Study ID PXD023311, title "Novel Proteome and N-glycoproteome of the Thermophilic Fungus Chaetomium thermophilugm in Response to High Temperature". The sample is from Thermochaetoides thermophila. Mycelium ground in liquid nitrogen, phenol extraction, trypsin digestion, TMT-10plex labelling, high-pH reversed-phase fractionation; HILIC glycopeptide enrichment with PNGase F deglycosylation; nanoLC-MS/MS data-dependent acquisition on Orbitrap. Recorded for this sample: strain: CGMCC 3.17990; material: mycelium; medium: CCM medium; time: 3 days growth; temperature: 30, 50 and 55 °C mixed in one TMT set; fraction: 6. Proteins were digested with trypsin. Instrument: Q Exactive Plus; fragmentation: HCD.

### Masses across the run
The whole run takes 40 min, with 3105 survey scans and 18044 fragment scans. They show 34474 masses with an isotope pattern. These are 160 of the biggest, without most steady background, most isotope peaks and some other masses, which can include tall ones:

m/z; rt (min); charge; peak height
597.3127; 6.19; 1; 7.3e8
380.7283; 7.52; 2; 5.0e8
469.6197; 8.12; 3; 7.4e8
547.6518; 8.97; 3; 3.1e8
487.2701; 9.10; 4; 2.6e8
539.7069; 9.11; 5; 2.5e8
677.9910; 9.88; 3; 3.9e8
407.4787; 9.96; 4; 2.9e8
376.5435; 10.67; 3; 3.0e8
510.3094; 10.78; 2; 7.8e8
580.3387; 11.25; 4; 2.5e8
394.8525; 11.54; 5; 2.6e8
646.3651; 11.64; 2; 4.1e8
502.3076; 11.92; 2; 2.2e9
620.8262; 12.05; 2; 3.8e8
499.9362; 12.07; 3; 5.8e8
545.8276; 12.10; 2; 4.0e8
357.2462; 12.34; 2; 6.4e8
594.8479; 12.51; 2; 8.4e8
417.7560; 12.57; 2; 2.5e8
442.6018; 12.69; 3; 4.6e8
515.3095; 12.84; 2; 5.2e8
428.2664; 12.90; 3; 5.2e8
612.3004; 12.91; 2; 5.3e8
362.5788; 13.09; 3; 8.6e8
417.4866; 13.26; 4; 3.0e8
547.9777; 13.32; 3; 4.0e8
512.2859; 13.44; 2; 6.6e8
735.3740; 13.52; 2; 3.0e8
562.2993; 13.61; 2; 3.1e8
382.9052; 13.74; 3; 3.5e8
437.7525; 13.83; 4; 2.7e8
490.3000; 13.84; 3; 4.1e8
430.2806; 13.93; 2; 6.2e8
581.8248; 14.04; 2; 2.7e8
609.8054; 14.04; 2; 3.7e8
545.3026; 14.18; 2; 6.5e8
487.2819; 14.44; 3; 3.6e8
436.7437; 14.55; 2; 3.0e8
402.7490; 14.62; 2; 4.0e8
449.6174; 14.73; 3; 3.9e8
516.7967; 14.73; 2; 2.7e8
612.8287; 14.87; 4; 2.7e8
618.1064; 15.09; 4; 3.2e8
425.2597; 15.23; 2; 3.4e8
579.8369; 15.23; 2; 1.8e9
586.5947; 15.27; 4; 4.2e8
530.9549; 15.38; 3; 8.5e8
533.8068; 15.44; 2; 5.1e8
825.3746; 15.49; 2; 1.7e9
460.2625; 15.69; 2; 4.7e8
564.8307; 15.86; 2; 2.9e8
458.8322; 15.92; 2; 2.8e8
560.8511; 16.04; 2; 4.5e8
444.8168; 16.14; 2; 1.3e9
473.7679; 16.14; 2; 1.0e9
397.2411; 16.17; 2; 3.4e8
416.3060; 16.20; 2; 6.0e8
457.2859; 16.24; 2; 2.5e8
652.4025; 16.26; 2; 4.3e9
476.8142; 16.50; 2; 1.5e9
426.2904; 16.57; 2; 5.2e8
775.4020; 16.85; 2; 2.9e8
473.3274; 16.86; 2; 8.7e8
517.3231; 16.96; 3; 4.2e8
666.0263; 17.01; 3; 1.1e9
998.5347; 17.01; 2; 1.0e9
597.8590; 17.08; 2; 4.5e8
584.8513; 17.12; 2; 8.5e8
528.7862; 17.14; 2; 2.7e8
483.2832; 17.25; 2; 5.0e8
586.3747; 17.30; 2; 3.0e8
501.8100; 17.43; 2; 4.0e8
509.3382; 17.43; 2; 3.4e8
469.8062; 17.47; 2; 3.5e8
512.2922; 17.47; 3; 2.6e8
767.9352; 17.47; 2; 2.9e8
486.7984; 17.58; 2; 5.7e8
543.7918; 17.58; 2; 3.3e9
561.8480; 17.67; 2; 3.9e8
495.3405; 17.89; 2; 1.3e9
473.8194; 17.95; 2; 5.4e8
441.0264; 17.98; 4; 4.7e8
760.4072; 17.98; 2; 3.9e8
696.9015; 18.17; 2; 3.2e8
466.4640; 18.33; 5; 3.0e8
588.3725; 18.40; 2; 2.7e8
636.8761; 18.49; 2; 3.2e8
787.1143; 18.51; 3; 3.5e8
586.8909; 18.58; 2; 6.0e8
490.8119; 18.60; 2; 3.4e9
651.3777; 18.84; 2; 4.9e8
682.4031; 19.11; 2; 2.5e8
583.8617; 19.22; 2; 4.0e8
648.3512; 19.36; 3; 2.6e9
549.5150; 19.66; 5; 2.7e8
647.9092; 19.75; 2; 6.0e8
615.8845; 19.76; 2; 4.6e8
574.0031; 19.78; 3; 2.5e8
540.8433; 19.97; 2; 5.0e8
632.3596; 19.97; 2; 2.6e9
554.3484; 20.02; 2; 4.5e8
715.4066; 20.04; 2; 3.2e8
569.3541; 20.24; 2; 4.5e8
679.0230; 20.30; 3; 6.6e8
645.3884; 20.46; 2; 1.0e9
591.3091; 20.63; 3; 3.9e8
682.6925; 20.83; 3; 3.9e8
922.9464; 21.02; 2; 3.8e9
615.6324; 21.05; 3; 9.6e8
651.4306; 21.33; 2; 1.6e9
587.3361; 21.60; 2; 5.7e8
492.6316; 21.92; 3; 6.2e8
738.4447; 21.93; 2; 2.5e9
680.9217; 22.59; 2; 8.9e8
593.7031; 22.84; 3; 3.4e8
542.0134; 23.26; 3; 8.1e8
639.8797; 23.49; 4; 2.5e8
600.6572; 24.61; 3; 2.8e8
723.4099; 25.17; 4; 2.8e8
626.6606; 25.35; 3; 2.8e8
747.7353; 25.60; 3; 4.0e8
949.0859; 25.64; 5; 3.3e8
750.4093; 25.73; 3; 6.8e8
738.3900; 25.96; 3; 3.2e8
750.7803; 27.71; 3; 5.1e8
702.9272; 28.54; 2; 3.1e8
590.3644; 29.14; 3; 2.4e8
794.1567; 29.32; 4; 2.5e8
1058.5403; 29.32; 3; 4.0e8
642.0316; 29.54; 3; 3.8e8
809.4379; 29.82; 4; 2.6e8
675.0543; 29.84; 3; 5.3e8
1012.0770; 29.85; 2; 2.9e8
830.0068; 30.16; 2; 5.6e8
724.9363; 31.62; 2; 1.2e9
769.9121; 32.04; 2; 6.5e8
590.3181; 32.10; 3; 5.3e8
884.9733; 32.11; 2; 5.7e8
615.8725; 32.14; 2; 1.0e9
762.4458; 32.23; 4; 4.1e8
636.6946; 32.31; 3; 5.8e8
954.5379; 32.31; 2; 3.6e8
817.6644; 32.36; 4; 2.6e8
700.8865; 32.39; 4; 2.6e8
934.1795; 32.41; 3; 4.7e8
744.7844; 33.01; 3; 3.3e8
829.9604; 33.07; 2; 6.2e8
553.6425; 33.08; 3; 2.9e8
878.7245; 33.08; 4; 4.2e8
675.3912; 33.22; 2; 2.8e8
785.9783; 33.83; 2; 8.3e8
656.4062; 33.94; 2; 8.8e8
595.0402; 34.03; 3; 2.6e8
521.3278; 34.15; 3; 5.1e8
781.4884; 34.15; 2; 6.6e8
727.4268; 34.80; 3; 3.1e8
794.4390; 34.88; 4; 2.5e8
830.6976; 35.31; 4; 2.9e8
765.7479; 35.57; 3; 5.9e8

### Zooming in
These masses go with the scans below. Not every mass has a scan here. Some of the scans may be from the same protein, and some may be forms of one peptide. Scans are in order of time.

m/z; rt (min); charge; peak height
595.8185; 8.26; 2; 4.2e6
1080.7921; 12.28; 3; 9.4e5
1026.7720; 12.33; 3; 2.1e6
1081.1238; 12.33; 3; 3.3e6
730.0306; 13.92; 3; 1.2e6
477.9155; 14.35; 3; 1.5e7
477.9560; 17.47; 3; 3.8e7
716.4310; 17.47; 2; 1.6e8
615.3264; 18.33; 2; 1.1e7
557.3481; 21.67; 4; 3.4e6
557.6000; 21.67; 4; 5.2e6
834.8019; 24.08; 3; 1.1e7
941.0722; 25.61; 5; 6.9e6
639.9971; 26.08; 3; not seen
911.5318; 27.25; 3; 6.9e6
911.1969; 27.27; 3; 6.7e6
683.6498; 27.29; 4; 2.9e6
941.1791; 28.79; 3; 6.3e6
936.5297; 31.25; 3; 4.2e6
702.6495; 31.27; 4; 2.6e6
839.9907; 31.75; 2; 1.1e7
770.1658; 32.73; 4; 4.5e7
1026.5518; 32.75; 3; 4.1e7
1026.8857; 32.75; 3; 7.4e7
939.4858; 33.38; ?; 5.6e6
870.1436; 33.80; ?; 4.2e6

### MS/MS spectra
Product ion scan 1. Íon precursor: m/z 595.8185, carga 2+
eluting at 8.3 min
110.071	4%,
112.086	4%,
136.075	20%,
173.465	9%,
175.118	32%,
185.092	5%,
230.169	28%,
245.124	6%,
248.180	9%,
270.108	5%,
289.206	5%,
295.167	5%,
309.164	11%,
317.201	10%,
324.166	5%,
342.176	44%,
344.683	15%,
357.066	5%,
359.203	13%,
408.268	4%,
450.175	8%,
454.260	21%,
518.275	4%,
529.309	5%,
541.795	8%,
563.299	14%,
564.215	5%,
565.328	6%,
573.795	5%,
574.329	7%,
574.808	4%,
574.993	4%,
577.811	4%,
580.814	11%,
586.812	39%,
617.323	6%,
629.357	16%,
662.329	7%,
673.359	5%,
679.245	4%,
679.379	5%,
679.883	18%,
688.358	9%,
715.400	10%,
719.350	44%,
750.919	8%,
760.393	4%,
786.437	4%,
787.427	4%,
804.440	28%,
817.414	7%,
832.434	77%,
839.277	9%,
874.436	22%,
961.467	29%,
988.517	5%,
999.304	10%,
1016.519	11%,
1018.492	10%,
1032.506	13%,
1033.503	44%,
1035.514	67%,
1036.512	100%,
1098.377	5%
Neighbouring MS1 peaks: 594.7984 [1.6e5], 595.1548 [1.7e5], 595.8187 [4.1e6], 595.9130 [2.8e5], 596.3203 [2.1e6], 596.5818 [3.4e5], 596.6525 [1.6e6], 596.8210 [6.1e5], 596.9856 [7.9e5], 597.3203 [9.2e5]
Sequences that fit:
* (tmt)-SGGSGSGLPSR - secure
From: Vesicular-fusion protein SEC18 (CTHT_0006660, G0RYH0, Chaetomium thermophilum)
Peak assignments:
y1: 175.118
y3: 359.203
y5: 529.309
y7: 673.359
y8: 760.393
y9: 817.414
y10: 874.436
b1: 317.201
b4: 518.275
b6: 662.329
b7: 719.350
b8: 832.434
b10: 1016.519
y2-NH3: 245.124
y3-NH3: 342.176
a1: 289.206
a8: 804.440
a10: 988.517
precursor-H2O^2: 586.812
immonium R-NH3: 112.086
cleaved tag: 230.169

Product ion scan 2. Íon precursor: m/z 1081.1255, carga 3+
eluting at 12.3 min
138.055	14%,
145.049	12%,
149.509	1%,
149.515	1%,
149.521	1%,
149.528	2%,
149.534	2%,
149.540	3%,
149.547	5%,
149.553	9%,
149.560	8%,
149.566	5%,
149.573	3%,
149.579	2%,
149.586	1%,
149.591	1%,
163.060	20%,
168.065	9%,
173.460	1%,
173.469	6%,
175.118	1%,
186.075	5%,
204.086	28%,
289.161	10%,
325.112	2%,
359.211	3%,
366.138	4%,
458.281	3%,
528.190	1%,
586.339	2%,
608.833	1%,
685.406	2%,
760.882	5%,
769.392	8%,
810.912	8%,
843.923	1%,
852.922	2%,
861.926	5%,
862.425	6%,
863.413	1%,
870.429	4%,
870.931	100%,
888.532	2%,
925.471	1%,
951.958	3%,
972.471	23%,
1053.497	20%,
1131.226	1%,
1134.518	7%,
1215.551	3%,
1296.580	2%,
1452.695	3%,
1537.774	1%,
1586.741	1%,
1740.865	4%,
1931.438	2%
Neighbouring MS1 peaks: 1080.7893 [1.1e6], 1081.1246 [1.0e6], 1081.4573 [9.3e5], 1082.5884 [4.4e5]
Sequences that fit:
* (tmt)-EVQVAN(HexNAc2Hex8)YTDNR picked at isotope +1 - probable
From: Phospholipid-transporting ATPase accessory subunit CDC50 (CDC50, G0SDN0, Chaetomium thermophilum)
Peak assignments:
y1: 175.118
y2: 289.161
b1: 359.211
b2: 458.281
b3: 586.339
b4: 685.406
oxonium HexNAc fragment: 138.055
oxonium HexNAc-2H2O: 168.065
oxonium HexNAc-H2O: 186.075
oxonium HexNAc: 204.086
oxonium HexHexNAc: 366.138
oxonium Hex2HexNAc: 528.190
Y0^2: 769.392
Y1^2: 870.931
Y2^2: 972.471
Y3^2: 1053.497
Y4^2: 1134.518
Y5^2: 1215.551
Y0: 1537.774
Y1: 1740.865

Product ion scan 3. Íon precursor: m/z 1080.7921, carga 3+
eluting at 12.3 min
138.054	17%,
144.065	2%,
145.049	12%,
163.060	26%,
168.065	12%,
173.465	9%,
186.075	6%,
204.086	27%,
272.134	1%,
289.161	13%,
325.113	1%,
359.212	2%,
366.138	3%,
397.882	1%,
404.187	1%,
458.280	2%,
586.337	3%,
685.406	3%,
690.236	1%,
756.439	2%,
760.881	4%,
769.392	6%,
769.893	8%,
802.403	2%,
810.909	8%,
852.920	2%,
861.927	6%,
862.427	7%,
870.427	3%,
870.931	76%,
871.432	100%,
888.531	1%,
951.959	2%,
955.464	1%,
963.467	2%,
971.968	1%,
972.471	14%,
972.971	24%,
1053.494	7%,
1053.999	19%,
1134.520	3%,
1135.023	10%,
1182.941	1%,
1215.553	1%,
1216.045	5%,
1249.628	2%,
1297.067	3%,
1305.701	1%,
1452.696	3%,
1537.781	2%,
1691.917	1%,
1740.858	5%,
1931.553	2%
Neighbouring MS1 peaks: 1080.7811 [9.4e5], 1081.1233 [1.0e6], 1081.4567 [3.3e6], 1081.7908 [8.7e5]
Sequences that fit:
* (tmt)-EVQVAN(HexNAc2Hex8)YTDNR - probable
From: Phospholipid-transporting ATPase accessory subunit CDC50 (CDC50, G0SDN0, Chaetomium thermophilum)
Peak assignments:
y2: 289.161
y3: 404.187
b1: 359.212
b2: 458.280
b3: 586.337
b4: 685.406
b5: 756.439
b9: 1249.628
y2-NH3: 272.134
oxonium HexNAc fragment: 138.054
oxonium HexNAc fragment: 144.065
oxonium HexNAc-2H2O: 168.065
oxonium HexNAc-H2O: 186.075
oxonium HexNAc: 204.086
oxonium HexHexNAc: 366.138
Y0^2: 769.392
Y1^2: 870.931
Y2^2: 972.471
Y3^2: 1053.494
Y4^2: 1134.520
Y5^2: 1215.553
Y0: 1537.781
Y1: 1740.858
Y0^2 M+1: 769.893
Y1^2 M+1: 871.432
Y2^2 M+1: 972.971

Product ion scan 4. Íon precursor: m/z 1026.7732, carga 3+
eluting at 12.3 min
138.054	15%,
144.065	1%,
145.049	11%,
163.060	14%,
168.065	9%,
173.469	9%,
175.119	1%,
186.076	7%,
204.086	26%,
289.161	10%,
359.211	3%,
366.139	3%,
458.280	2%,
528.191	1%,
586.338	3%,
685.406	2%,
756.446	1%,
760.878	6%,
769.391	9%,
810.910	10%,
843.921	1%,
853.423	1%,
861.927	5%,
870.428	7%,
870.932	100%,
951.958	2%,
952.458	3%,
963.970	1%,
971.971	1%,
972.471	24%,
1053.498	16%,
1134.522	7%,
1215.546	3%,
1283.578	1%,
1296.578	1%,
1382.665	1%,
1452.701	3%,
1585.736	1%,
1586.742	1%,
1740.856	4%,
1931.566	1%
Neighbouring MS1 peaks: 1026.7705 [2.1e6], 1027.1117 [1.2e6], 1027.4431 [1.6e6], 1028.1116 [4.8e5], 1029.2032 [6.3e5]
Sequences that fit:
* (tmt)-EVQVAN(HexNAc2Hex7)YTDNR - probable
From: Phospholipid-transporting ATPase accessory subunit CDC50 (CDC50, G0SDN0, Chaetomium thermophilum)
Peak assignments:
y1: 175.119
y2: 289.161
b1: 359.211
b2: 458.280
b3: 586.338
b4: 685.406
b5: 756.446
oxonium HexNAc fragment: 138.054
oxonium HexNAc fragment: 144.065
oxonium HexNAc-2H2O: 168.065
oxonium HexNAc-H2O: 186.076
oxonium HexNAc: 204.086
oxonium HexHexNAc: 366.139
oxonium Hex2HexNAc: 528.191
Y0^2: 769.391
Y1^2: 870.932
Y2^2: 972.471
Y3^2: 1053.498
Y4^2: 1134.522
Y5^2: 1215.546
Y1: 1740.856

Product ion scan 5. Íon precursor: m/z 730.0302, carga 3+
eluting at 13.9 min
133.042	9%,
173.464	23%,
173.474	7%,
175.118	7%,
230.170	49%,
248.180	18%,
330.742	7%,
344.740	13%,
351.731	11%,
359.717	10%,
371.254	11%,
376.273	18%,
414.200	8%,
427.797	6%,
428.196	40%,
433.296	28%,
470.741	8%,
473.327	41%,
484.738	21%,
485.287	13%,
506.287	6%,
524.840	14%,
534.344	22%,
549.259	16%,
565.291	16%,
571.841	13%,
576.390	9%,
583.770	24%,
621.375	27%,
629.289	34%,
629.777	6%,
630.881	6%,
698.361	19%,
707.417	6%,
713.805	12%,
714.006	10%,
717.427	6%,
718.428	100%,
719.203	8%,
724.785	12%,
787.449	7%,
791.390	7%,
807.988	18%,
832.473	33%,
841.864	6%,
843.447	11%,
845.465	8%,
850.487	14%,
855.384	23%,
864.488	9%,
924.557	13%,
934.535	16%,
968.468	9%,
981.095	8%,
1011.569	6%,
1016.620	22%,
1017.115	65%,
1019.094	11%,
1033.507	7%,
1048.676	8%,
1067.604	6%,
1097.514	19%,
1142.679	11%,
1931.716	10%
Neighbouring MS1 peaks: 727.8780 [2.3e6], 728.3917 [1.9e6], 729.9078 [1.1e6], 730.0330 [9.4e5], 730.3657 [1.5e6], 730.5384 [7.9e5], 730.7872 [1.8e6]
Sequences that fit:
* (tmt)-HM(ox)DPELEC(cam)VNPSTGK(tmt) - secure
From: Ribosomal RNA-processing protein 40 (CTHT_0008000, G0RZX8, Chaetomium thermophilum)
Peak assignments:
y1: 376.273
y2: 433.296
y3: 534.344
y4: 621.375
y5: 718.428
y5^2: 359.717
y6: 832.473
b3: 629.289
b5: 855.384
b5^2: 428.196
b6: 968.468
b6^2: 484.738
b7: 1097.514
b7^2: 549.259
b3-CH4SO: 565.291
b5-CH4SO: 791.390
b7-CH4SO: 1033.507
immonium C(cam): 133.042
cleaved tag: 230.170

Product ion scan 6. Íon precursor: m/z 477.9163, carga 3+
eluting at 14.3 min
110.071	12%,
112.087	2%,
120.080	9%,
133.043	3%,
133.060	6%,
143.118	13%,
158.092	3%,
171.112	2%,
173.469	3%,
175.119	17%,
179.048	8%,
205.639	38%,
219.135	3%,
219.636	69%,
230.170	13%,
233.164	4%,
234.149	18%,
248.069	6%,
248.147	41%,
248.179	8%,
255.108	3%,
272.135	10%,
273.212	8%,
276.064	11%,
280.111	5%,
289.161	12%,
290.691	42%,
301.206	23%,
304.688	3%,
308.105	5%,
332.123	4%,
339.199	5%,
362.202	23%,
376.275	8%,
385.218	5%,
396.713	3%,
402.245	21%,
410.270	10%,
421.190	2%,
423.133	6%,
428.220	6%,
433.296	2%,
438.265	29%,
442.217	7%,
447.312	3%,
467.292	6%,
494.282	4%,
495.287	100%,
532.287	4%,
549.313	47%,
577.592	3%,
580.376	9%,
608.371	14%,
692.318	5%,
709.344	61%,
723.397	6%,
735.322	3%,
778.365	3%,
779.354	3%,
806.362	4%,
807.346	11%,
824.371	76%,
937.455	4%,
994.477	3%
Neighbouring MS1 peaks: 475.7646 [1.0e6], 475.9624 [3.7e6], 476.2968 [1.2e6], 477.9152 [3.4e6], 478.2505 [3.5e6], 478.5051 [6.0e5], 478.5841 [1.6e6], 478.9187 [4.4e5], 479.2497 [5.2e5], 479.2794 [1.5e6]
Sequences that fit:
* (tmt)-AHGIN(deam)C(cam)FINR - secure
From: T-complex protein 1 subunit beta (CTHT_0000220, G0RXS5, Chaetomium thermophilum)
Peak assignments:
y1: 175.119
y2: 289.161
y3: 402.245
y4: 549.313
y5: 709.344
y6: 824.371
y7: 937.455
y8: 994.477
b1: 301.206
b2: 438.265
b2^2: 219.636
b3: 495.287
b3^2: 248.147
b4: 608.371
b4^2: 304.688
b5: 723.397
b5^2: 362.202
b6^2: 442.217
y1-NH3: 158.092
y2-NH3: 272.135
y3-NH3: 385.218
y4-NH3: 532.287
y5-NH3: 692.318
y6-NH3: 807.346
a1: 273.212
a2: 410.270
a3: 467.292
a4: 580.376
internal GI-CO: 143.118
internal GI: 171.112
internal N(deam)C(cam)-CO: 248.069
internal N(deam)C(cam): 276.064
internal C(cam)F-CO: 280.111
internal C(cam)F: 308.105
internal C(cam)FI: 421.190
internal N(deam)C(cam)F: 423.133
immonium H: 110.071
immonium R-NH3: 112.087
immonium F: 120.080
immonium C(cam): 133.043
cleaved tag: 230.170

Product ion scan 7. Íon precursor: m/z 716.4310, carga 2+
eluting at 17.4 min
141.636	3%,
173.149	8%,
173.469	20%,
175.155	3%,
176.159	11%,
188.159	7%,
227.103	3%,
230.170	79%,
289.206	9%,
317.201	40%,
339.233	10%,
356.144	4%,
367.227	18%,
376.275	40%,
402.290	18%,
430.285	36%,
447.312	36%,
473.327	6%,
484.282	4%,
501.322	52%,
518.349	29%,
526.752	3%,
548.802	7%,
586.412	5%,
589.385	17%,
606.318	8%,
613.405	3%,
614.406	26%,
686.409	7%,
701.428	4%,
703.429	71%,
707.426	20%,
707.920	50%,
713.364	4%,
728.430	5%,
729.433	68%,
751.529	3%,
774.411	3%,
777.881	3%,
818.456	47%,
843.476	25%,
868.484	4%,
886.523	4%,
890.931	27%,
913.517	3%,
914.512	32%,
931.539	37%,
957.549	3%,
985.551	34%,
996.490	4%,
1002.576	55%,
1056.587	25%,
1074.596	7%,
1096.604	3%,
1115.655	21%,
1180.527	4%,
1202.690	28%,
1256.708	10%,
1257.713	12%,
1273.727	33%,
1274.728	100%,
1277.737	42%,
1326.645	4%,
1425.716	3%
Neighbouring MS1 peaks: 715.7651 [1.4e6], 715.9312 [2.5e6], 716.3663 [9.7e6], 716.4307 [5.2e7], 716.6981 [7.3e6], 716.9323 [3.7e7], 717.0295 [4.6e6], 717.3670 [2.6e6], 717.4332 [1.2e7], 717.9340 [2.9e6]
Sequences that fit:
* (tmt)-SIALDNAAAK(tmt) - secure
From: T-complex protein 1 subunit beta (CTHT_0000220, G0RXS5, Chaetomium thermophilum)
Peak assignments:
y1: 376.275
y2: 447.312
y3: 518.349
y4: 589.385
y5: 703.429
y6: 818.456
y7: 931.539
y8: 1002.576
y9: 1115.655
b1: 317.201
b2: 430.285
b3: 501.322
b4: 614.406
b5: 729.433
b6: 843.476
b7: 914.512
b8: 985.551
b9: 1056.587
a1: 289.206
a2: 402.290
a3: 473.327
a4: 586.412
a7: 886.523
a8: 957.549
precursor-H2O^2: 707.426
precursor-NH3^2: 707.920
cleaved tag: 230.170

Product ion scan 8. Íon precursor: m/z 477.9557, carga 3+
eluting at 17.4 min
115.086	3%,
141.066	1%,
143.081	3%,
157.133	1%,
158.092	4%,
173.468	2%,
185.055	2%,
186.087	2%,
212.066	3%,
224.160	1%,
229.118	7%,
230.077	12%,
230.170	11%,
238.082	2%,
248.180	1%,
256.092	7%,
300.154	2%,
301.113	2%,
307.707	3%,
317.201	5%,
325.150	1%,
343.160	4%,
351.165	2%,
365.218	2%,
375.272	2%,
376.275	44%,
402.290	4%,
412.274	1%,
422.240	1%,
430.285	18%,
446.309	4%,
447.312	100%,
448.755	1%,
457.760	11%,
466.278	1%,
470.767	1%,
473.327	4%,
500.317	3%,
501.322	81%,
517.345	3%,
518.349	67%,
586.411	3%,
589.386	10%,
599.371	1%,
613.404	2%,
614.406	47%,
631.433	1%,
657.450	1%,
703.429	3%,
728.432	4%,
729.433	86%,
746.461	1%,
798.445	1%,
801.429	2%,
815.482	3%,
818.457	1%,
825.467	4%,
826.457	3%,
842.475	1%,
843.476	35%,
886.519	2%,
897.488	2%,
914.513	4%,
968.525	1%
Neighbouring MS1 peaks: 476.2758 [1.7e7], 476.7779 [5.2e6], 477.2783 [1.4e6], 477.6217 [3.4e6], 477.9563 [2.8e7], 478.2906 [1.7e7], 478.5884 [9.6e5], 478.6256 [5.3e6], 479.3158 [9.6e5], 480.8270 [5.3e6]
The same neutral mass as scan 7, in a different charge state and at about the same time. Recurring here: that scan's b6, b7, y1, y2, y3, y4, y5 and y6.
Sequences that fit:
* (tmt)-SIALDNAAAK(tmt) - secure
From: T-complex protein 1 subunit beta (CTHT_0000220, G0RXS5, Chaetomium thermophilum)
Peak assignments:
y1: 376.275
y2: 447.312
y2^2: 224.160
y3: 518.349
y4: 589.386
y5: 703.429
y6: 818.457
y7^2: 466.278
b1: 317.201
b2: 430.285
b3: 501.322
b4: 614.406
b5: 729.433
b6: 843.476
b7: 914.513
y6-NH3: 801.429
y7-NH3^2: 457.760
b2-H2O: 412.274
b6-H2O: 825.467
b6-NH3: 826.457
b7-NH3: 897.488
b8-NH3: 968.525
a2: 402.290
a3: 473.327
a4: 586.411
a6: 815.482
a7: 886.519
internal AA-CO: 115.086
internal AA: 143.081
internal NA-CO: 158.092
internal NA: 186.087
internal LD: 229.118
internal DN: 230.077
internal ALD: 300.154
internal DNA: 301.113
internal LDN: 343.160
cleaved tag: 230.170

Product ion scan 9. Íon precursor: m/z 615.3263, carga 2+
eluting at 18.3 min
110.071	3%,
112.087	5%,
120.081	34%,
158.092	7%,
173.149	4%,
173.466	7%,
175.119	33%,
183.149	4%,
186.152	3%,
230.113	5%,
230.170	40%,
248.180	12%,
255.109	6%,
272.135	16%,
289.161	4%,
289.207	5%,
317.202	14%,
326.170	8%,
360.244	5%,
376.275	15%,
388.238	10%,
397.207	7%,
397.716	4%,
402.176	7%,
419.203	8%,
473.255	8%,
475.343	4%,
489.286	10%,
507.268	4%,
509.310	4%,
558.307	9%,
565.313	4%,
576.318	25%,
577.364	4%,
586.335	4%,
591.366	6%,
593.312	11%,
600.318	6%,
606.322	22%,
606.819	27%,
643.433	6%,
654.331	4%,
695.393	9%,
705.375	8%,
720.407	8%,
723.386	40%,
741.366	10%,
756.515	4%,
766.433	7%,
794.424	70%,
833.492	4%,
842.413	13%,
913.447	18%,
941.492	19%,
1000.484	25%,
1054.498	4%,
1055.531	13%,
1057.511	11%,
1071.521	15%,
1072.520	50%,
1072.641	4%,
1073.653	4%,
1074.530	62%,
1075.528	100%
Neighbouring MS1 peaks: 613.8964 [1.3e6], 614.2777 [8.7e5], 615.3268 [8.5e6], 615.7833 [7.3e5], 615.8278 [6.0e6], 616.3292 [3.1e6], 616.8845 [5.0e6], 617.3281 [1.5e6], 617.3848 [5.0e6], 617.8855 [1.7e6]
Sequences that fit:
* (tmt)-SATSFAFNR - secure
From: Vesicular-fusion protein SEC18 (CTHT_0006660, G0RYH0, Chaetomium thermophilum)
Peak assignments:
y1: 175.119
y2: 289.161
y4: 507.268
y5: 654.331
y6: 741.366
y7: 842.413
y8: 913.447
b1: 317.202
b2: 388.238
b3: 489.286
b4: 576.318
b5: 723.386
b6: 794.424
b7: 941.492
b8: 1055.531
y1-NH3: 158.092
y2-NH3: 272.135
y3-NH3: 419.203
b4-H2O: 558.307
b5-H2O: 705.375
a1: 289.207
a2: 360.244
a5: 695.393
a6: 766.433
precursor-H2O^2: 606.322
precursor-NH3^2: 606.819
immonium R-NH3: 112.087
immonium F: 120.081
cleaved tag: 230.170

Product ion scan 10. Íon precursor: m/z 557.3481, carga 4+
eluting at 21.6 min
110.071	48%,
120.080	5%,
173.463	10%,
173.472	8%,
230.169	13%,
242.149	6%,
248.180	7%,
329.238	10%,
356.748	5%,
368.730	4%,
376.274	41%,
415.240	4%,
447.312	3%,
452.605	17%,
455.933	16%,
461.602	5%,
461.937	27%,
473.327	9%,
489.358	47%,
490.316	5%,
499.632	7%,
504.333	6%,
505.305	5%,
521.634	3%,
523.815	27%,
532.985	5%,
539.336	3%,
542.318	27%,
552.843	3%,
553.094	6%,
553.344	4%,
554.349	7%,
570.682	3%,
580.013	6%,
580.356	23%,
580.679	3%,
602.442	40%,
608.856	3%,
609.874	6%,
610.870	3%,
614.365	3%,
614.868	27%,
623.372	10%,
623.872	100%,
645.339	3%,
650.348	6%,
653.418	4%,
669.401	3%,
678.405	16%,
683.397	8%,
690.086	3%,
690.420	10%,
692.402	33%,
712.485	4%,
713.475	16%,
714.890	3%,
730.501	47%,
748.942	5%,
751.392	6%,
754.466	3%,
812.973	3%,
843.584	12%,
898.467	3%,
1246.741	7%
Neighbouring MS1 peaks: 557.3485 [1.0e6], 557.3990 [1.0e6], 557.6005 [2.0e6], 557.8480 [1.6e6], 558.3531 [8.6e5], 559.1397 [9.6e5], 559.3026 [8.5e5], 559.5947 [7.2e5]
Sequences that fit:
* (tmt)-LK(tmt)GSSDLSHIQIIK(tmt) - secure
From: T-complex protein 1 subunit beta (CTHT_0000220, G0RXS5, Chaetomium thermophilum)
Peak assignments:
y1: 376.274
y2: 489.358
y3: 602.442
y4: 730.501
y5: 843.584
b6^2: 523.815
b7^2: 580.356
b8: 1246.741
b8^2: 623.872
b9^2: 692.402
b9^3: 461.937
b10^2: 748.942
b10^3: 499.632
b11^2: 812.973
b11^3: 542.318
b12^3: 580.013
y4-NH3: 713.475
b8-H2O^2: 614.868
b9-H2O^2: 683.397
precursor-H2O^4: 552.843
precursor-NH3^4: 553.094
internal IQ: 242.149
immonium H: 110.071
cleaved tag: 230.169
precursor-NH3^4 M+1: 553.344

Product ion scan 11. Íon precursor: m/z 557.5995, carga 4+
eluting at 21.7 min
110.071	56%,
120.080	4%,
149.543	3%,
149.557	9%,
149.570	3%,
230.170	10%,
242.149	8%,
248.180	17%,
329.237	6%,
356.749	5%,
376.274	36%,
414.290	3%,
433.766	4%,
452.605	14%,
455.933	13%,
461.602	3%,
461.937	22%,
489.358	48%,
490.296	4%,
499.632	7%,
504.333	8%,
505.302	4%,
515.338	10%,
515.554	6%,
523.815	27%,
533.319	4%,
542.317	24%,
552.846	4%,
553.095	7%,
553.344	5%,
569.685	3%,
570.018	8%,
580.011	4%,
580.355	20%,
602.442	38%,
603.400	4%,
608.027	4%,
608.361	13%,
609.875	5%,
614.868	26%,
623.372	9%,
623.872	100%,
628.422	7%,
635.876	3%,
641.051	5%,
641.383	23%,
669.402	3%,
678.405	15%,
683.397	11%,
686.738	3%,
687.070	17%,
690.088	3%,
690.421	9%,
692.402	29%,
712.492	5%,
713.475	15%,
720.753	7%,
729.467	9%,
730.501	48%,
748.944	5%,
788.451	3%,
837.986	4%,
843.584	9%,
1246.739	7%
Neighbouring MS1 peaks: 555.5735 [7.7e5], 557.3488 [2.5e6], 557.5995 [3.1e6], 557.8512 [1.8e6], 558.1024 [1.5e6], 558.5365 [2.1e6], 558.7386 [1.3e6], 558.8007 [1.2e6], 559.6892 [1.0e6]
Sequences that fit:
* (tmt)-LK(tmt)GSSDLSHIQIIK(tmt) picked at isotope +1 - secure
From: T-complex protein 1 subunit beta (CTHT_0000220, G0RXS5, Chaetomium thermophilum)
Peak assignments:
y1: 376.274
y2: 489.358
y3: 602.442
y4: 730.501
y5: 843.584
b6^2: 523.815
b7^2: 580.355
b8: 1246.739
b8^2: 623.872
b9^2: 692.402
b9^3: 461.937
b10^2: 748.944
b10^3: 499.632
b11^3: 542.317
b12^3: 580.011
y4-H2O: 712.492
y4-NH3: 713.475
b8-H2O^2: 614.868
b9-H2O^2: 683.397
precursor-H2O^4: 552.846
precursor-NH3^4: 553.095
internal IQ: 242.149
immonium H: 110.071
cleaved tag: 230.170
precursor-NH3^4 M+1: 553.344

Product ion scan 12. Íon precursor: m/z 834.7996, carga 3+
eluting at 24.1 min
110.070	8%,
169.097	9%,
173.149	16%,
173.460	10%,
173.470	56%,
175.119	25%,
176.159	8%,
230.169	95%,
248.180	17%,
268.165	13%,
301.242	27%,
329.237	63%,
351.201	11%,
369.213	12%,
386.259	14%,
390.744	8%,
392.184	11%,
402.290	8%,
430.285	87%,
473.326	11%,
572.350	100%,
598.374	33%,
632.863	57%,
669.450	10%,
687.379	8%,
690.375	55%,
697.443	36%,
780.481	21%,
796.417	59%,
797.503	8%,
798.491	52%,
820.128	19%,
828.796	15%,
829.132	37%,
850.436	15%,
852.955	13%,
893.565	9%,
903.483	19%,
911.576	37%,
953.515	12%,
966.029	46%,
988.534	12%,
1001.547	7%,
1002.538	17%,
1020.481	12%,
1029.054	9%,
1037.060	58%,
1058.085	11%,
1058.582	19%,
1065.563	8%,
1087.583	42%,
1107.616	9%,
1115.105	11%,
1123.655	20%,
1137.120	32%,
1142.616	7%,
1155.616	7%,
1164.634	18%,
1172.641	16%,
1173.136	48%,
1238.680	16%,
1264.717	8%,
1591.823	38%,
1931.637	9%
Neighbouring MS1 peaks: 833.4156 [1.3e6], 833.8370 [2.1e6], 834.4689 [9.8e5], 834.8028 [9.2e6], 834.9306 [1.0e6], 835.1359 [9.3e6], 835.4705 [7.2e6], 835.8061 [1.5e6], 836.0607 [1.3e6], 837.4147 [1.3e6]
Sequences that fit:
* (tmt)-VTPAVTIPDDK(tmt)YD(cam)ALVNR - favoured
From: Malate dehydrogenase (CTHT_0070260, G0SHJ7, Chaetomium thermophilum), if the peptide is right
Peak assignments:
y1: 175.119
y5: 572.350
y8: 1264.717
y8^2: 632.863
y9^2: 690.375
y11: 1591.823
y11^2: 796.417
y12^2: 852.955
y13^2: 903.483
y15^2: 988.534
y16^2: 1037.060
y17^2: 1087.583
b1: 329.237
b2: 430.285
b4: 598.374
b5: 697.443
b6: 798.491
b7: 911.576
b9: 1123.655
b10: 1238.680
b13^2: 966.029
b14^2: 1001.547
b15^2: 1058.085
b16^2: 1107.616
b17^2: 1164.634
b6-H2O: 780.481
b7-H2O: 893.565
a1: 301.242
a2: 402.290
a5: 669.450
precursor-H2O^3: 828.796
precursor-NH3^3: 829.132
internal PA: 169.097
internal PAV: 268.165
internal TPAV: 369.213
internal PDDK(tmt)YD(cam): 1020.481
cleaved tag: 230.169
b15^2 M+1: 1058.582

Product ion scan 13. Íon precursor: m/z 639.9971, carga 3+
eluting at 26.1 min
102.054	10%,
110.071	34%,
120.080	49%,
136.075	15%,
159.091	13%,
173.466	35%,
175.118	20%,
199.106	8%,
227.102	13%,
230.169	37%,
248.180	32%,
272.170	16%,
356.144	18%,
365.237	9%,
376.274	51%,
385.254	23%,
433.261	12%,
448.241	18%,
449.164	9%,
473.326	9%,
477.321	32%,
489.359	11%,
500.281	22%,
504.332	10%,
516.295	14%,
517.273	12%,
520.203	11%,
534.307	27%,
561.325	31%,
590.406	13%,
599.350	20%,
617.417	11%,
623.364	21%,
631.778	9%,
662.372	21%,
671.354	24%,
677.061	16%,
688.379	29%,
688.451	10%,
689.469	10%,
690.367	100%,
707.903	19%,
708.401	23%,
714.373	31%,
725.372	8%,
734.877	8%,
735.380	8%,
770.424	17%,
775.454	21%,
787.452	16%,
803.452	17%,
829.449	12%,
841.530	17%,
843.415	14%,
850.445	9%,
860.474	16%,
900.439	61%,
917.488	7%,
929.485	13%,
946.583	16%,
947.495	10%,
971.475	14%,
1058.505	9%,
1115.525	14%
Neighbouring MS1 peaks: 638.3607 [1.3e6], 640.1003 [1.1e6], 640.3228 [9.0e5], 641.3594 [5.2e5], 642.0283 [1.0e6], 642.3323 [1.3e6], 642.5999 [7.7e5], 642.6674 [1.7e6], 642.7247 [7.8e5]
Sequences that fit:
* (tmt)-SMIELGSAGEDVDLPR - secure
From: Protein kinase domain-containing protein (CTHT_0023500, G0S4T9, Chaetomium thermophilum)
Peak assignments:
y1: 175.118
y2: 272.170
y3: 385.254
y4: 500.281
y5: 599.350
y6: 714.373
y7: 843.415
y8: 900.439
y9: 971.475
y10: 1058.505
y11: 1115.525
b2: 448.241
b3: 561.325
b4: 690.367
b5: 803.452
b6: 860.474
b7: 947.495
b7-H2O: 929.485
a4: 662.372
a5: 775.454
immonium E: 102.054
cleaved tag: 230.169

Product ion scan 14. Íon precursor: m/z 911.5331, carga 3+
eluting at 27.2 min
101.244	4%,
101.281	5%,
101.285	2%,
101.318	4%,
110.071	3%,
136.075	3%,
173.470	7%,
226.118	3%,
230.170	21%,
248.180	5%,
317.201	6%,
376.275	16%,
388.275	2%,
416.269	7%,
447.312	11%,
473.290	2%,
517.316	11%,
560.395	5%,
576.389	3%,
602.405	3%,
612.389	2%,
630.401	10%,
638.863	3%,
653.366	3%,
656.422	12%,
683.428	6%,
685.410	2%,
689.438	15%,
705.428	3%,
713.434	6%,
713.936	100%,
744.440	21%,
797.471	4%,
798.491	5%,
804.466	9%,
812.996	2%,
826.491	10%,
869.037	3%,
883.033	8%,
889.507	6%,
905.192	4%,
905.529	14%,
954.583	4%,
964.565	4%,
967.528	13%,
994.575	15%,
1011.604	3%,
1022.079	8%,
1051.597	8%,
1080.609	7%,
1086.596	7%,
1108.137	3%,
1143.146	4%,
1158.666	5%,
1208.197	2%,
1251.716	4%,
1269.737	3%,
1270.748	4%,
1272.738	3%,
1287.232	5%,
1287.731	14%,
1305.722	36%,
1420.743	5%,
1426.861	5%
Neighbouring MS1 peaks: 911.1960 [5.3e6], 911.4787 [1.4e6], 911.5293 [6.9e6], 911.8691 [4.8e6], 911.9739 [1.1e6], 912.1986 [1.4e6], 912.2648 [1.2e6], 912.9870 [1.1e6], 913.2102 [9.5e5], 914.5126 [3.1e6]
Sequences that fit:
* (tmt)-SVTINPIK(tmt)DPQLYDEIAK(tmt) picked at isotope +1 - secure
From: Uncharacterized protein (CTHT_0026050, G0S6A4, Chaetomium thermophilum)
Peak assignments:
y1: 376.275
y2: 447.312
y3: 560.395
y4: 689.438
y5: 804.466
y6: 967.528
y7: 1080.609
y9: 1305.722
y9^2: 653.366
y10: 1420.743
y11^2: 889.507
y13^2: 994.575
y14^2: 1051.597
y15^2: 1108.137
y16^2: 1158.666
y17^2: 1208.197
b1: 317.201
b2: 416.269
b3: 517.316
b4: 630.401
b5: 744.440
b7: 954.583
b8^2: 656.422
b9: 1426.861
b9^2: 713.936
b11^2: 826.491
b12^2: 883.033
b13^2: 964.565
b14^2: 1022.079
b15^2: 1086.596
b16^2: 1143.146
b4-H2O: 612.389
b9-NH3^2: 705.428
a2: 388.275
a4: 602.405
precursor-H2O^3: 905.192
precursor-NH3^3: 905.529
internal PQ: 226.118
internal K(tmt)D: 473.290
internal PIK(tmt)D: 683.428
immonium Y: 136.075
cleaved tag: 230.170

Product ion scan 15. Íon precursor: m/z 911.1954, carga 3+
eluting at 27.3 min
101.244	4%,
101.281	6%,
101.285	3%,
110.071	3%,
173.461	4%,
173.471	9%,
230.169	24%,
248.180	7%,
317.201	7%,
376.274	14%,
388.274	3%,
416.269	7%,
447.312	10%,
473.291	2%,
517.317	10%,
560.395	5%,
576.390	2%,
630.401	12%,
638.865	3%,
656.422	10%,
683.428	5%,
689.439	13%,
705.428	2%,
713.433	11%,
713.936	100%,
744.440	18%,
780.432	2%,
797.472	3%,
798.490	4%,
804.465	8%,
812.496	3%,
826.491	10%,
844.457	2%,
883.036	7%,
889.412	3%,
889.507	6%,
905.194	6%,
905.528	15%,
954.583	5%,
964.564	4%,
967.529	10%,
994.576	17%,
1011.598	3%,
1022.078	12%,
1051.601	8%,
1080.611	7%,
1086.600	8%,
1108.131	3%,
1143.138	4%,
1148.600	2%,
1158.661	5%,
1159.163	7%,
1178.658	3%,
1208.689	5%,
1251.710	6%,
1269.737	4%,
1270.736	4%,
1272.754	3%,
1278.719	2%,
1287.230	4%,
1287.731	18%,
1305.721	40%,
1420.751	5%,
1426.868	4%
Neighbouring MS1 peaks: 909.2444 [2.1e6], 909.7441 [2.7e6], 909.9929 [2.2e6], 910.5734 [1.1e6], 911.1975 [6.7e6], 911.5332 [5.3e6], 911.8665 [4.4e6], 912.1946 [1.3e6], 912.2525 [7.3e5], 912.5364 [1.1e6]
Sequences that fit:
* (tmt)-SVTINPIK(tmt)DPQLYDEIAK(tmt) - secure
From: Uncharacterized protein (CTHT_0026050, G0S6A4, Chaetomium thermophilum)
Peak assignments:
y1: 376.274
y2: 447.312
y3: 560.395
y4: 689.439
y5: 804.465
y6: 967.529
y7: 1080.611
y9: 1305.721
y10: 1420.751
y11^2: 889.507
y13^2: 994.576
y14^2: 1051.601
y15^2: 1108.131
y16^2: 1158.661
b1: 317.201
b2: 416.269
b3: 517.317
b4: 630.401
b5: 744.440
b7: 954.583
b8^2: 656.422
b9: 1426.868
b9^2: 713.936
b11^2: 826.491
b12^2: 883.036
b13^2: 964.564
b14^2: 1022.078
b15^2: 1086.600
b16^2: 1143.138
b17^2: 1178.658
b9-NH3^2: 705.428
a2: 388.274
precursor-H2O^3: 905.194
precursor-NH3^3: 905.528
internal K(tmt)D: 473.291
internal PIK(tmt)D: 683.428
cleaved tag: 230.169
y16^2 M+1: 1159.163

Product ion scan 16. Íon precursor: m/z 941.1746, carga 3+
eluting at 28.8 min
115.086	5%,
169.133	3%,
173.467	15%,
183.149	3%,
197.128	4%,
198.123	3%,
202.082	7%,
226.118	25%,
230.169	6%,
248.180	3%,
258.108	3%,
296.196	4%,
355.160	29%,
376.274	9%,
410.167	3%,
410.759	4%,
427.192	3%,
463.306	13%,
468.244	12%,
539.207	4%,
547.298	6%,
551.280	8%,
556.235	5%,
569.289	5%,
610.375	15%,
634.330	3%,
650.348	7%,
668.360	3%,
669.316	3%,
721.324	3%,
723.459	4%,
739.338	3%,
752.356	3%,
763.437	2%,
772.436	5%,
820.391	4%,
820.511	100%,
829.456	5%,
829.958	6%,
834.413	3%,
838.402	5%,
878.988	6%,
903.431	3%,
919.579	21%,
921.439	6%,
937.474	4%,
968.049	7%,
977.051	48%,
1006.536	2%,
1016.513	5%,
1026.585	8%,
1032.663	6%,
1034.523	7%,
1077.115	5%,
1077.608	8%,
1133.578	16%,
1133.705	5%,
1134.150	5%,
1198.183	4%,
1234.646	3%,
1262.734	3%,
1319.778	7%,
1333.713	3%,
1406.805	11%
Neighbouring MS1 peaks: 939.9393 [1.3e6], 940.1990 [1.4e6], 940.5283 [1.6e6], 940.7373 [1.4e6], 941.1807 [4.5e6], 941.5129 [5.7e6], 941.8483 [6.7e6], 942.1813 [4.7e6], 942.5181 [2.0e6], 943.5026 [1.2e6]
Sequences that fit:
* SNPQELTVPVVGGHSGETIVPLFSK(tmt) - secure
From: Malate dehydrogenase (CTHT_0070260, G0SHJ7, Chaetomium thermophilum)
Peak assignments:
y1: 376.274
y2: 463.306
y3: 610.375
y4: 723.459
y5: 820.511
y5^2: 410.759
y6: 919.579
y7: 1032.663
y8: 1133.705
y10: 1319.778
y11: 1406.805
y12^2: 772.436
y14^2: 829.456
y15^2: 878.988
y17^2: 977.051
y18^2: 1026.585
y19^2: 1077.115
y21^2: 1198.183
b2: 202.082
b4: 427.192
b5: 556.235
b6: 669.316
y12-H2O^2: 763.437
y17-H2O^2: 968.049
b4-NH3: 410.167
b5-NH3: 539.207
b7-H2O: 752.356
internal VP-CO: 169.133
internal VP: 197.128
internal PQ-CO: 198.123
internal PQ: 226.118
internal QE: 258.108
internal VPV: 296.196
internal PQE: 355.160
internal PQEL: 468.244
internal PVVGGH: 547.298
internal PQELT: 569.289
internal PQELTV: 668.360
cleaved tag: 230.169
y14^2 M+1: 829.958
y19^2 M+1: 1077.608

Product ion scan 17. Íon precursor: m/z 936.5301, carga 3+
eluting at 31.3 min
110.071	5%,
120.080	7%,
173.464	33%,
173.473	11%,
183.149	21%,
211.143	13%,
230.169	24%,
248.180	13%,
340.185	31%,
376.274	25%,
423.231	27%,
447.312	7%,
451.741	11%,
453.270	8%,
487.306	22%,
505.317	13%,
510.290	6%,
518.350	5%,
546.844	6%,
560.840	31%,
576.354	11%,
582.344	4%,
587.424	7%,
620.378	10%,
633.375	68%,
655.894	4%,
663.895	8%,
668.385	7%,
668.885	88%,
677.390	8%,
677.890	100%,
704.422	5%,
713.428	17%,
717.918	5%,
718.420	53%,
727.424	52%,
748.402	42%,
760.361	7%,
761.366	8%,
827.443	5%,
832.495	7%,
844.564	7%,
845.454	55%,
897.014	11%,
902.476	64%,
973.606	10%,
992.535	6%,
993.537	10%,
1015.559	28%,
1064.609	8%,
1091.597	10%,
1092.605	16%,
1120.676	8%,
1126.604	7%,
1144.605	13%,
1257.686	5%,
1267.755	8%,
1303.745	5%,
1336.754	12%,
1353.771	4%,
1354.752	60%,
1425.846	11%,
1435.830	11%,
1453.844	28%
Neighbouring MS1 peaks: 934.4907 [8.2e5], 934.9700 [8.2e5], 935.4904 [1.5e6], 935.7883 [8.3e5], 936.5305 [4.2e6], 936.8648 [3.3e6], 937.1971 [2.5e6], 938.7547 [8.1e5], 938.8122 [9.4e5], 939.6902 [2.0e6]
Sequences that fit:
* (tmt)-K(tmt)TGVEFFSVPIELGPN(deam)GAEK(tmt) - secure
From: Malate dehydrogenase (CTHT_0070260, G0SHJ7, Chaetomium thermophilum)
Peak assignments:
y1: 376.274
y2: 505.317
y3: 576.354
y4: 633.375
y5: 748.402
y6: 845.454
y6^2: 423.231
y7: 902.476
y7^2: 451.741
y8: 1015.559
y9: 1144.605
y10: 1257.686
b1: 587.424
b4: 844.564
b5: 973.606
b5^2: 487.306
b6: 1120.676
b6^2: 560.840
b8^2: 677.890
b9: 1453.844
b9^2: 727.424
b11^2: 832.495
b12^2: 897.014
y6-H2O: 827.443
b8-H2O: 1336.754
b8-H2O^2: 668.885
b9-H2O: 1435.830
b9-H2O^2: 718.420
a9: 1425.846
internal PI-CO: 183.149
internal PI: 211.143
internal PIE: 340.185
internal PIEL: 453.270
internal PIELG: 510.290
immonium F: 120.080
cleaved tag: 230.169

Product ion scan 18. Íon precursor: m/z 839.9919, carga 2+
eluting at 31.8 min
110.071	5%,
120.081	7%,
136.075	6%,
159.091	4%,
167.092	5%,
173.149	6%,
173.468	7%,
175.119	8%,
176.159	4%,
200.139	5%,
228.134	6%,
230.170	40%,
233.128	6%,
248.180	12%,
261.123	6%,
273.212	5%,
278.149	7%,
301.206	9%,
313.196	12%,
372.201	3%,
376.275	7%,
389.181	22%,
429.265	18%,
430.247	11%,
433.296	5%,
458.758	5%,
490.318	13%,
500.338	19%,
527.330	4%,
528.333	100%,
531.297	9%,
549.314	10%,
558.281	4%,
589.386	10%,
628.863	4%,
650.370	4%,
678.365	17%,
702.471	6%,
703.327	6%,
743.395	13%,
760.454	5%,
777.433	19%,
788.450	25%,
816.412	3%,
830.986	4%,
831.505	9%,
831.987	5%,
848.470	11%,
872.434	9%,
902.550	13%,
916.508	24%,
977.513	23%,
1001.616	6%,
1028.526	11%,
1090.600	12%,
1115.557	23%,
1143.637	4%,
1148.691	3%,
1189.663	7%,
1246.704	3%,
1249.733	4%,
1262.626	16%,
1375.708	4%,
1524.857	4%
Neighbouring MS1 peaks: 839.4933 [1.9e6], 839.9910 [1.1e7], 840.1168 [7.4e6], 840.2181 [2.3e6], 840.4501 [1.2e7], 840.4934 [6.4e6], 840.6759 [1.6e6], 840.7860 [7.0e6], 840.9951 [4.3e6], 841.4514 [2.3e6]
Sequences that fit: no confident match

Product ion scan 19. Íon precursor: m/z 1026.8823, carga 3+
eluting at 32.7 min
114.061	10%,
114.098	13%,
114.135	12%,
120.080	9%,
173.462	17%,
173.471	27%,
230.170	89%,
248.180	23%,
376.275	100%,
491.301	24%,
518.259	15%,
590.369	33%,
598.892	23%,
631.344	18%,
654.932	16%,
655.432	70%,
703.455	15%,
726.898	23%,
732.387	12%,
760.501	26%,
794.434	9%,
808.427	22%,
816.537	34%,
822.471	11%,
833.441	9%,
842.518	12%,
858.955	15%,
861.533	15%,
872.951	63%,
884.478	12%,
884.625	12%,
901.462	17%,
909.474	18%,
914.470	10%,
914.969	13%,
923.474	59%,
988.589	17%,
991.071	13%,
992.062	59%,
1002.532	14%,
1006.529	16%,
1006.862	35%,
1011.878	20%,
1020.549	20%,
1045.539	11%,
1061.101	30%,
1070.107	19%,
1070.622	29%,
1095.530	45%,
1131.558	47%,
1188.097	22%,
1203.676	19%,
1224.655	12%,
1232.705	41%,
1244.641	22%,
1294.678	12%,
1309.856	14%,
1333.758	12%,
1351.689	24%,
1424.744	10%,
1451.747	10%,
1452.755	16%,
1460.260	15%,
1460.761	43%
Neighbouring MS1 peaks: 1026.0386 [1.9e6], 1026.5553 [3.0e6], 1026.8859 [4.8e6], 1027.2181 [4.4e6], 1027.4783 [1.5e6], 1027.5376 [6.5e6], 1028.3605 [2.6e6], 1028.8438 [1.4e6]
Sequences that fit:
* (tmt)-GC(cam)ALTTFDK(tmt)YETPFGDLIVDK(tmt) picked at isotope +1 - secure
From: MEMO1 family protein (CTHT_0048080, G0SAX0, Chaetomium thermophilum)
Peak assignments:
y1: 376.275
y2: 491.301
y3: 590.369
y4: 703.455
y5: 816.537
y7: 988.589
y9: 1232.705
y10: 1333.758
y13^2: 992.062
b3: 518.259
b4: 631.344
b5: 732.387
b6: 833.441
b8: 1095.530
b9^2: 726.898
b10^2: 808.427
b11^2: 872.951
b12^2: 923.474
b14^2: 1045.539
b16^2: 1131.558
b17^2: 1188.097
b18^2: 1244.641
b20^2: 1351.689
b12-H2O^2: 914.470
b12-NH3^2: 914.969
precursor-H2O^3: 1020.549
immonium F: 120.080
cleaved tag: 230.170

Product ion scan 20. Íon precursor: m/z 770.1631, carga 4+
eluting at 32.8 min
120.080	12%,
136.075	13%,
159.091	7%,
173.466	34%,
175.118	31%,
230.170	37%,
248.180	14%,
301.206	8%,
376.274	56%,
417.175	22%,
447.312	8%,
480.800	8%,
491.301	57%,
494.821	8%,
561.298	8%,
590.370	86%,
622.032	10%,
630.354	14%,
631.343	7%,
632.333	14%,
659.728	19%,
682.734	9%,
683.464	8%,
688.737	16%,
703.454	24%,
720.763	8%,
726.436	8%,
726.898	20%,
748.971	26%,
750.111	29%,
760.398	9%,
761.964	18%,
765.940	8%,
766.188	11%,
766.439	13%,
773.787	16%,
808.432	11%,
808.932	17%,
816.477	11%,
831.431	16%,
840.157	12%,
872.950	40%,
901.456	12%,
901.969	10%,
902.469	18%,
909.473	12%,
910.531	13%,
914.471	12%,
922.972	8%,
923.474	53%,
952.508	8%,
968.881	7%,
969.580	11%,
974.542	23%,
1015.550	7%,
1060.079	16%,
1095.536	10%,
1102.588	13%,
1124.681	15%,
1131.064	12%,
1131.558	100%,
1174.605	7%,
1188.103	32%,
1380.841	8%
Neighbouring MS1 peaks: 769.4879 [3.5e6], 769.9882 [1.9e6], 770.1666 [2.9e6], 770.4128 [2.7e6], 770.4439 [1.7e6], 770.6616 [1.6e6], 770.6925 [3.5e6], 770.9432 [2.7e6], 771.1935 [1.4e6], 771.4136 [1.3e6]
Sequences that fit:
* (tmt)-GC(cam)ALTTFDK(tmt)YETPFGDLIVDK(tmt) - secure
From: MEMO1 family protein (CTHT_0048080, G0SAX0, Chaetomium thermophilum)
Peak assignments:
y1: 376.274
y2: 491.301
y3: 590.370
y4: 703.454
b4: 631.343
b8: 1095.536
b9^2: 726.898
b10^2: 808.432
b11^2: 872.950
b12^2: 923.474
b16^2: 1131.558
b17^2: 1188.103
b12-H2O^2: 914.471
internal PFGD: 417.175
immonium F: 120.080
immonium Y: 136.075
cleaved tag: 230.170
b10^2 M+1: 808.932

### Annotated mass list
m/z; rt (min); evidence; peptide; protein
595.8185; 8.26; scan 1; (tmt)-SGGSGSGLPSR; Vesicular-fusion protein SEC18 (G0RYH0)
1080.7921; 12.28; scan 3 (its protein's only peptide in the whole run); (tmt)-EVQVAN(HexNAc2Hex8)YTDNR; CDC50 (rests on one peptide)
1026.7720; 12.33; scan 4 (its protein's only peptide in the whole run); (tmt)-EVQVAN(HexNAc2Hex7)YTDNR; CDC50 (rests on one peptide)
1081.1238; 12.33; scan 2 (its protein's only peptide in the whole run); (tmt)-EVQVAN(HexNAc2Hex8)YTDNR picked at isotope +1; CDC50 (rests on one peptide)
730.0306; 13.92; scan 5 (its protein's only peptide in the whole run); (tmt)-HM(ox)DPELEC(cam)VNPSTGK(tmt); Ribosomal RNA-processing protein 40 (G0RZX8) (rests on one peptide)
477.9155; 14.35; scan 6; (tmt)-AHGIN(deam)C(cam)FINR; T-complex protein 1 subunit beta (G0RXS5)
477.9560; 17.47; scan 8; (tmt)-SIALDNAAAK(tmt); T-complex protein 1 subunit beta (G0RXS5)
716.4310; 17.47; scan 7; (tmt)-SIALDNAAAK(tmt); T-complex protein 1 subunit beta (G0RXS5)
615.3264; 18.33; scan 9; (tmt)-SATSFAFNR; Vesicular-fusion protein SEC18 (G0RYH0)
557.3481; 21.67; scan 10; (tmt)-LK(tmt)GSSDLSHIQIIK(tmt); T-complex protein 1 subunit beta (G0RXS5)
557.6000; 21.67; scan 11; (tmt)-LK(tmt)GSSDLSHIQIIK(tmt) picked at isotope +1; T-complex protein 1 subunit beta (G0RXS5)
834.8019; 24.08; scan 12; (tmt)-VTPAVTIPDDK(tmt)YD(cam)ALVNR (uncertain); Malate dehydrogenase (G0SHJ7), if the peptide is right
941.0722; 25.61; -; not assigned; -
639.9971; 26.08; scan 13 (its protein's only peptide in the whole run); (tmt)-SMIELGSAGEDVDLPR; Protein kinase domain-containing protein (G0S4T9) (rests on one peptide)
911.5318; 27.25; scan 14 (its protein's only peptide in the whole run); (tmt)-SVTINPIK(tmt)DPQLYDEIAK(tmt) picked at isotope +1; Uncharacterized protein (G0S6A4) (rests on one peptide)
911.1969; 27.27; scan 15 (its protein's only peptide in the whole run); (tmt)-SVTINPIK(tmt)DPQLYDEIAK(tmt); Uncharacterized protein (G0S6A4) (rests on one peptide)
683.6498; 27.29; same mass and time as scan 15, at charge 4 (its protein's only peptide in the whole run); (tmt)-SVTINPIK(tmt)DPQLYDEIAK(tmt); Uncharacterized protein (G0S6A4) (rests on one peptide)
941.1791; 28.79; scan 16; SNPQELTVPVVGGHSGETIVPLFSK(tmt); Malate dehydrogenase (G0SHJ7)
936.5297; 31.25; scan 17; (tmt)-K(tmt)TGVEFFSVPIELGPN(deam)GAEK(tmt); Malate dehydrogenase (G0SHJ7)
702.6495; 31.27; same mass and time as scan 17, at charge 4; (tmt)-K(tmt)TGVEFFSVPIELGPN(deam)GAEK(tmt); Malate dehydrogenase (G0SHJ7)
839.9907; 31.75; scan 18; not assigned; -
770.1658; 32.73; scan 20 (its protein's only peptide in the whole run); (tmt)-GC(cam)ALTTFDK(tmt)YETPFGDLIVDK(tmt); MEMO1 family protein (G0SAX0) (rests on one peptide)
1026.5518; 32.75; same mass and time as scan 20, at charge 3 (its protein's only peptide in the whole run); (tmt)-GC(cam)ALTTFDK(tmt)YETPFGDLIVDK(tmt); MEMO1 family protein (G0SAX0) (rests on one peptide)
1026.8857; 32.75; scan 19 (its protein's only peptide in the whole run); (tmt)-GC(cam)ALTTFDK(tmt)YETPFGDLIVDK(tmt) picked at isotope +1; MEMO1 family protein (G0SAX0) (rests on one peptide)
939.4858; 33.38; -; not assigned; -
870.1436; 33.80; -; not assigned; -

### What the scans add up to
- Scans 1 and 9: 2 peptides of Vesicular-fusion protein SEC18 (CTHT_0006660, G0RYH0, Chaetomium thermophilum). These scans cover residues 14-24 and 574-582 of its 900 residues.
- Scans 6, 7, 8, 10 and 11: 3 peptides of T-complex protein 1 subunit beta (CTHT_0000220, G0RXS5, Chaetomium thermophilum). These scans cover residues 70-79, 187-200 and 281-290 of its 530 residues.
- Scans 16 and 17: 2 peptides of Malate dehydrogenase (CTHT_0070260, G0SHJ7, Chaetomium thermophilum). These scans cover residues 166-190 and 271-290 of its 330 residues. Scan 12 may belong here too.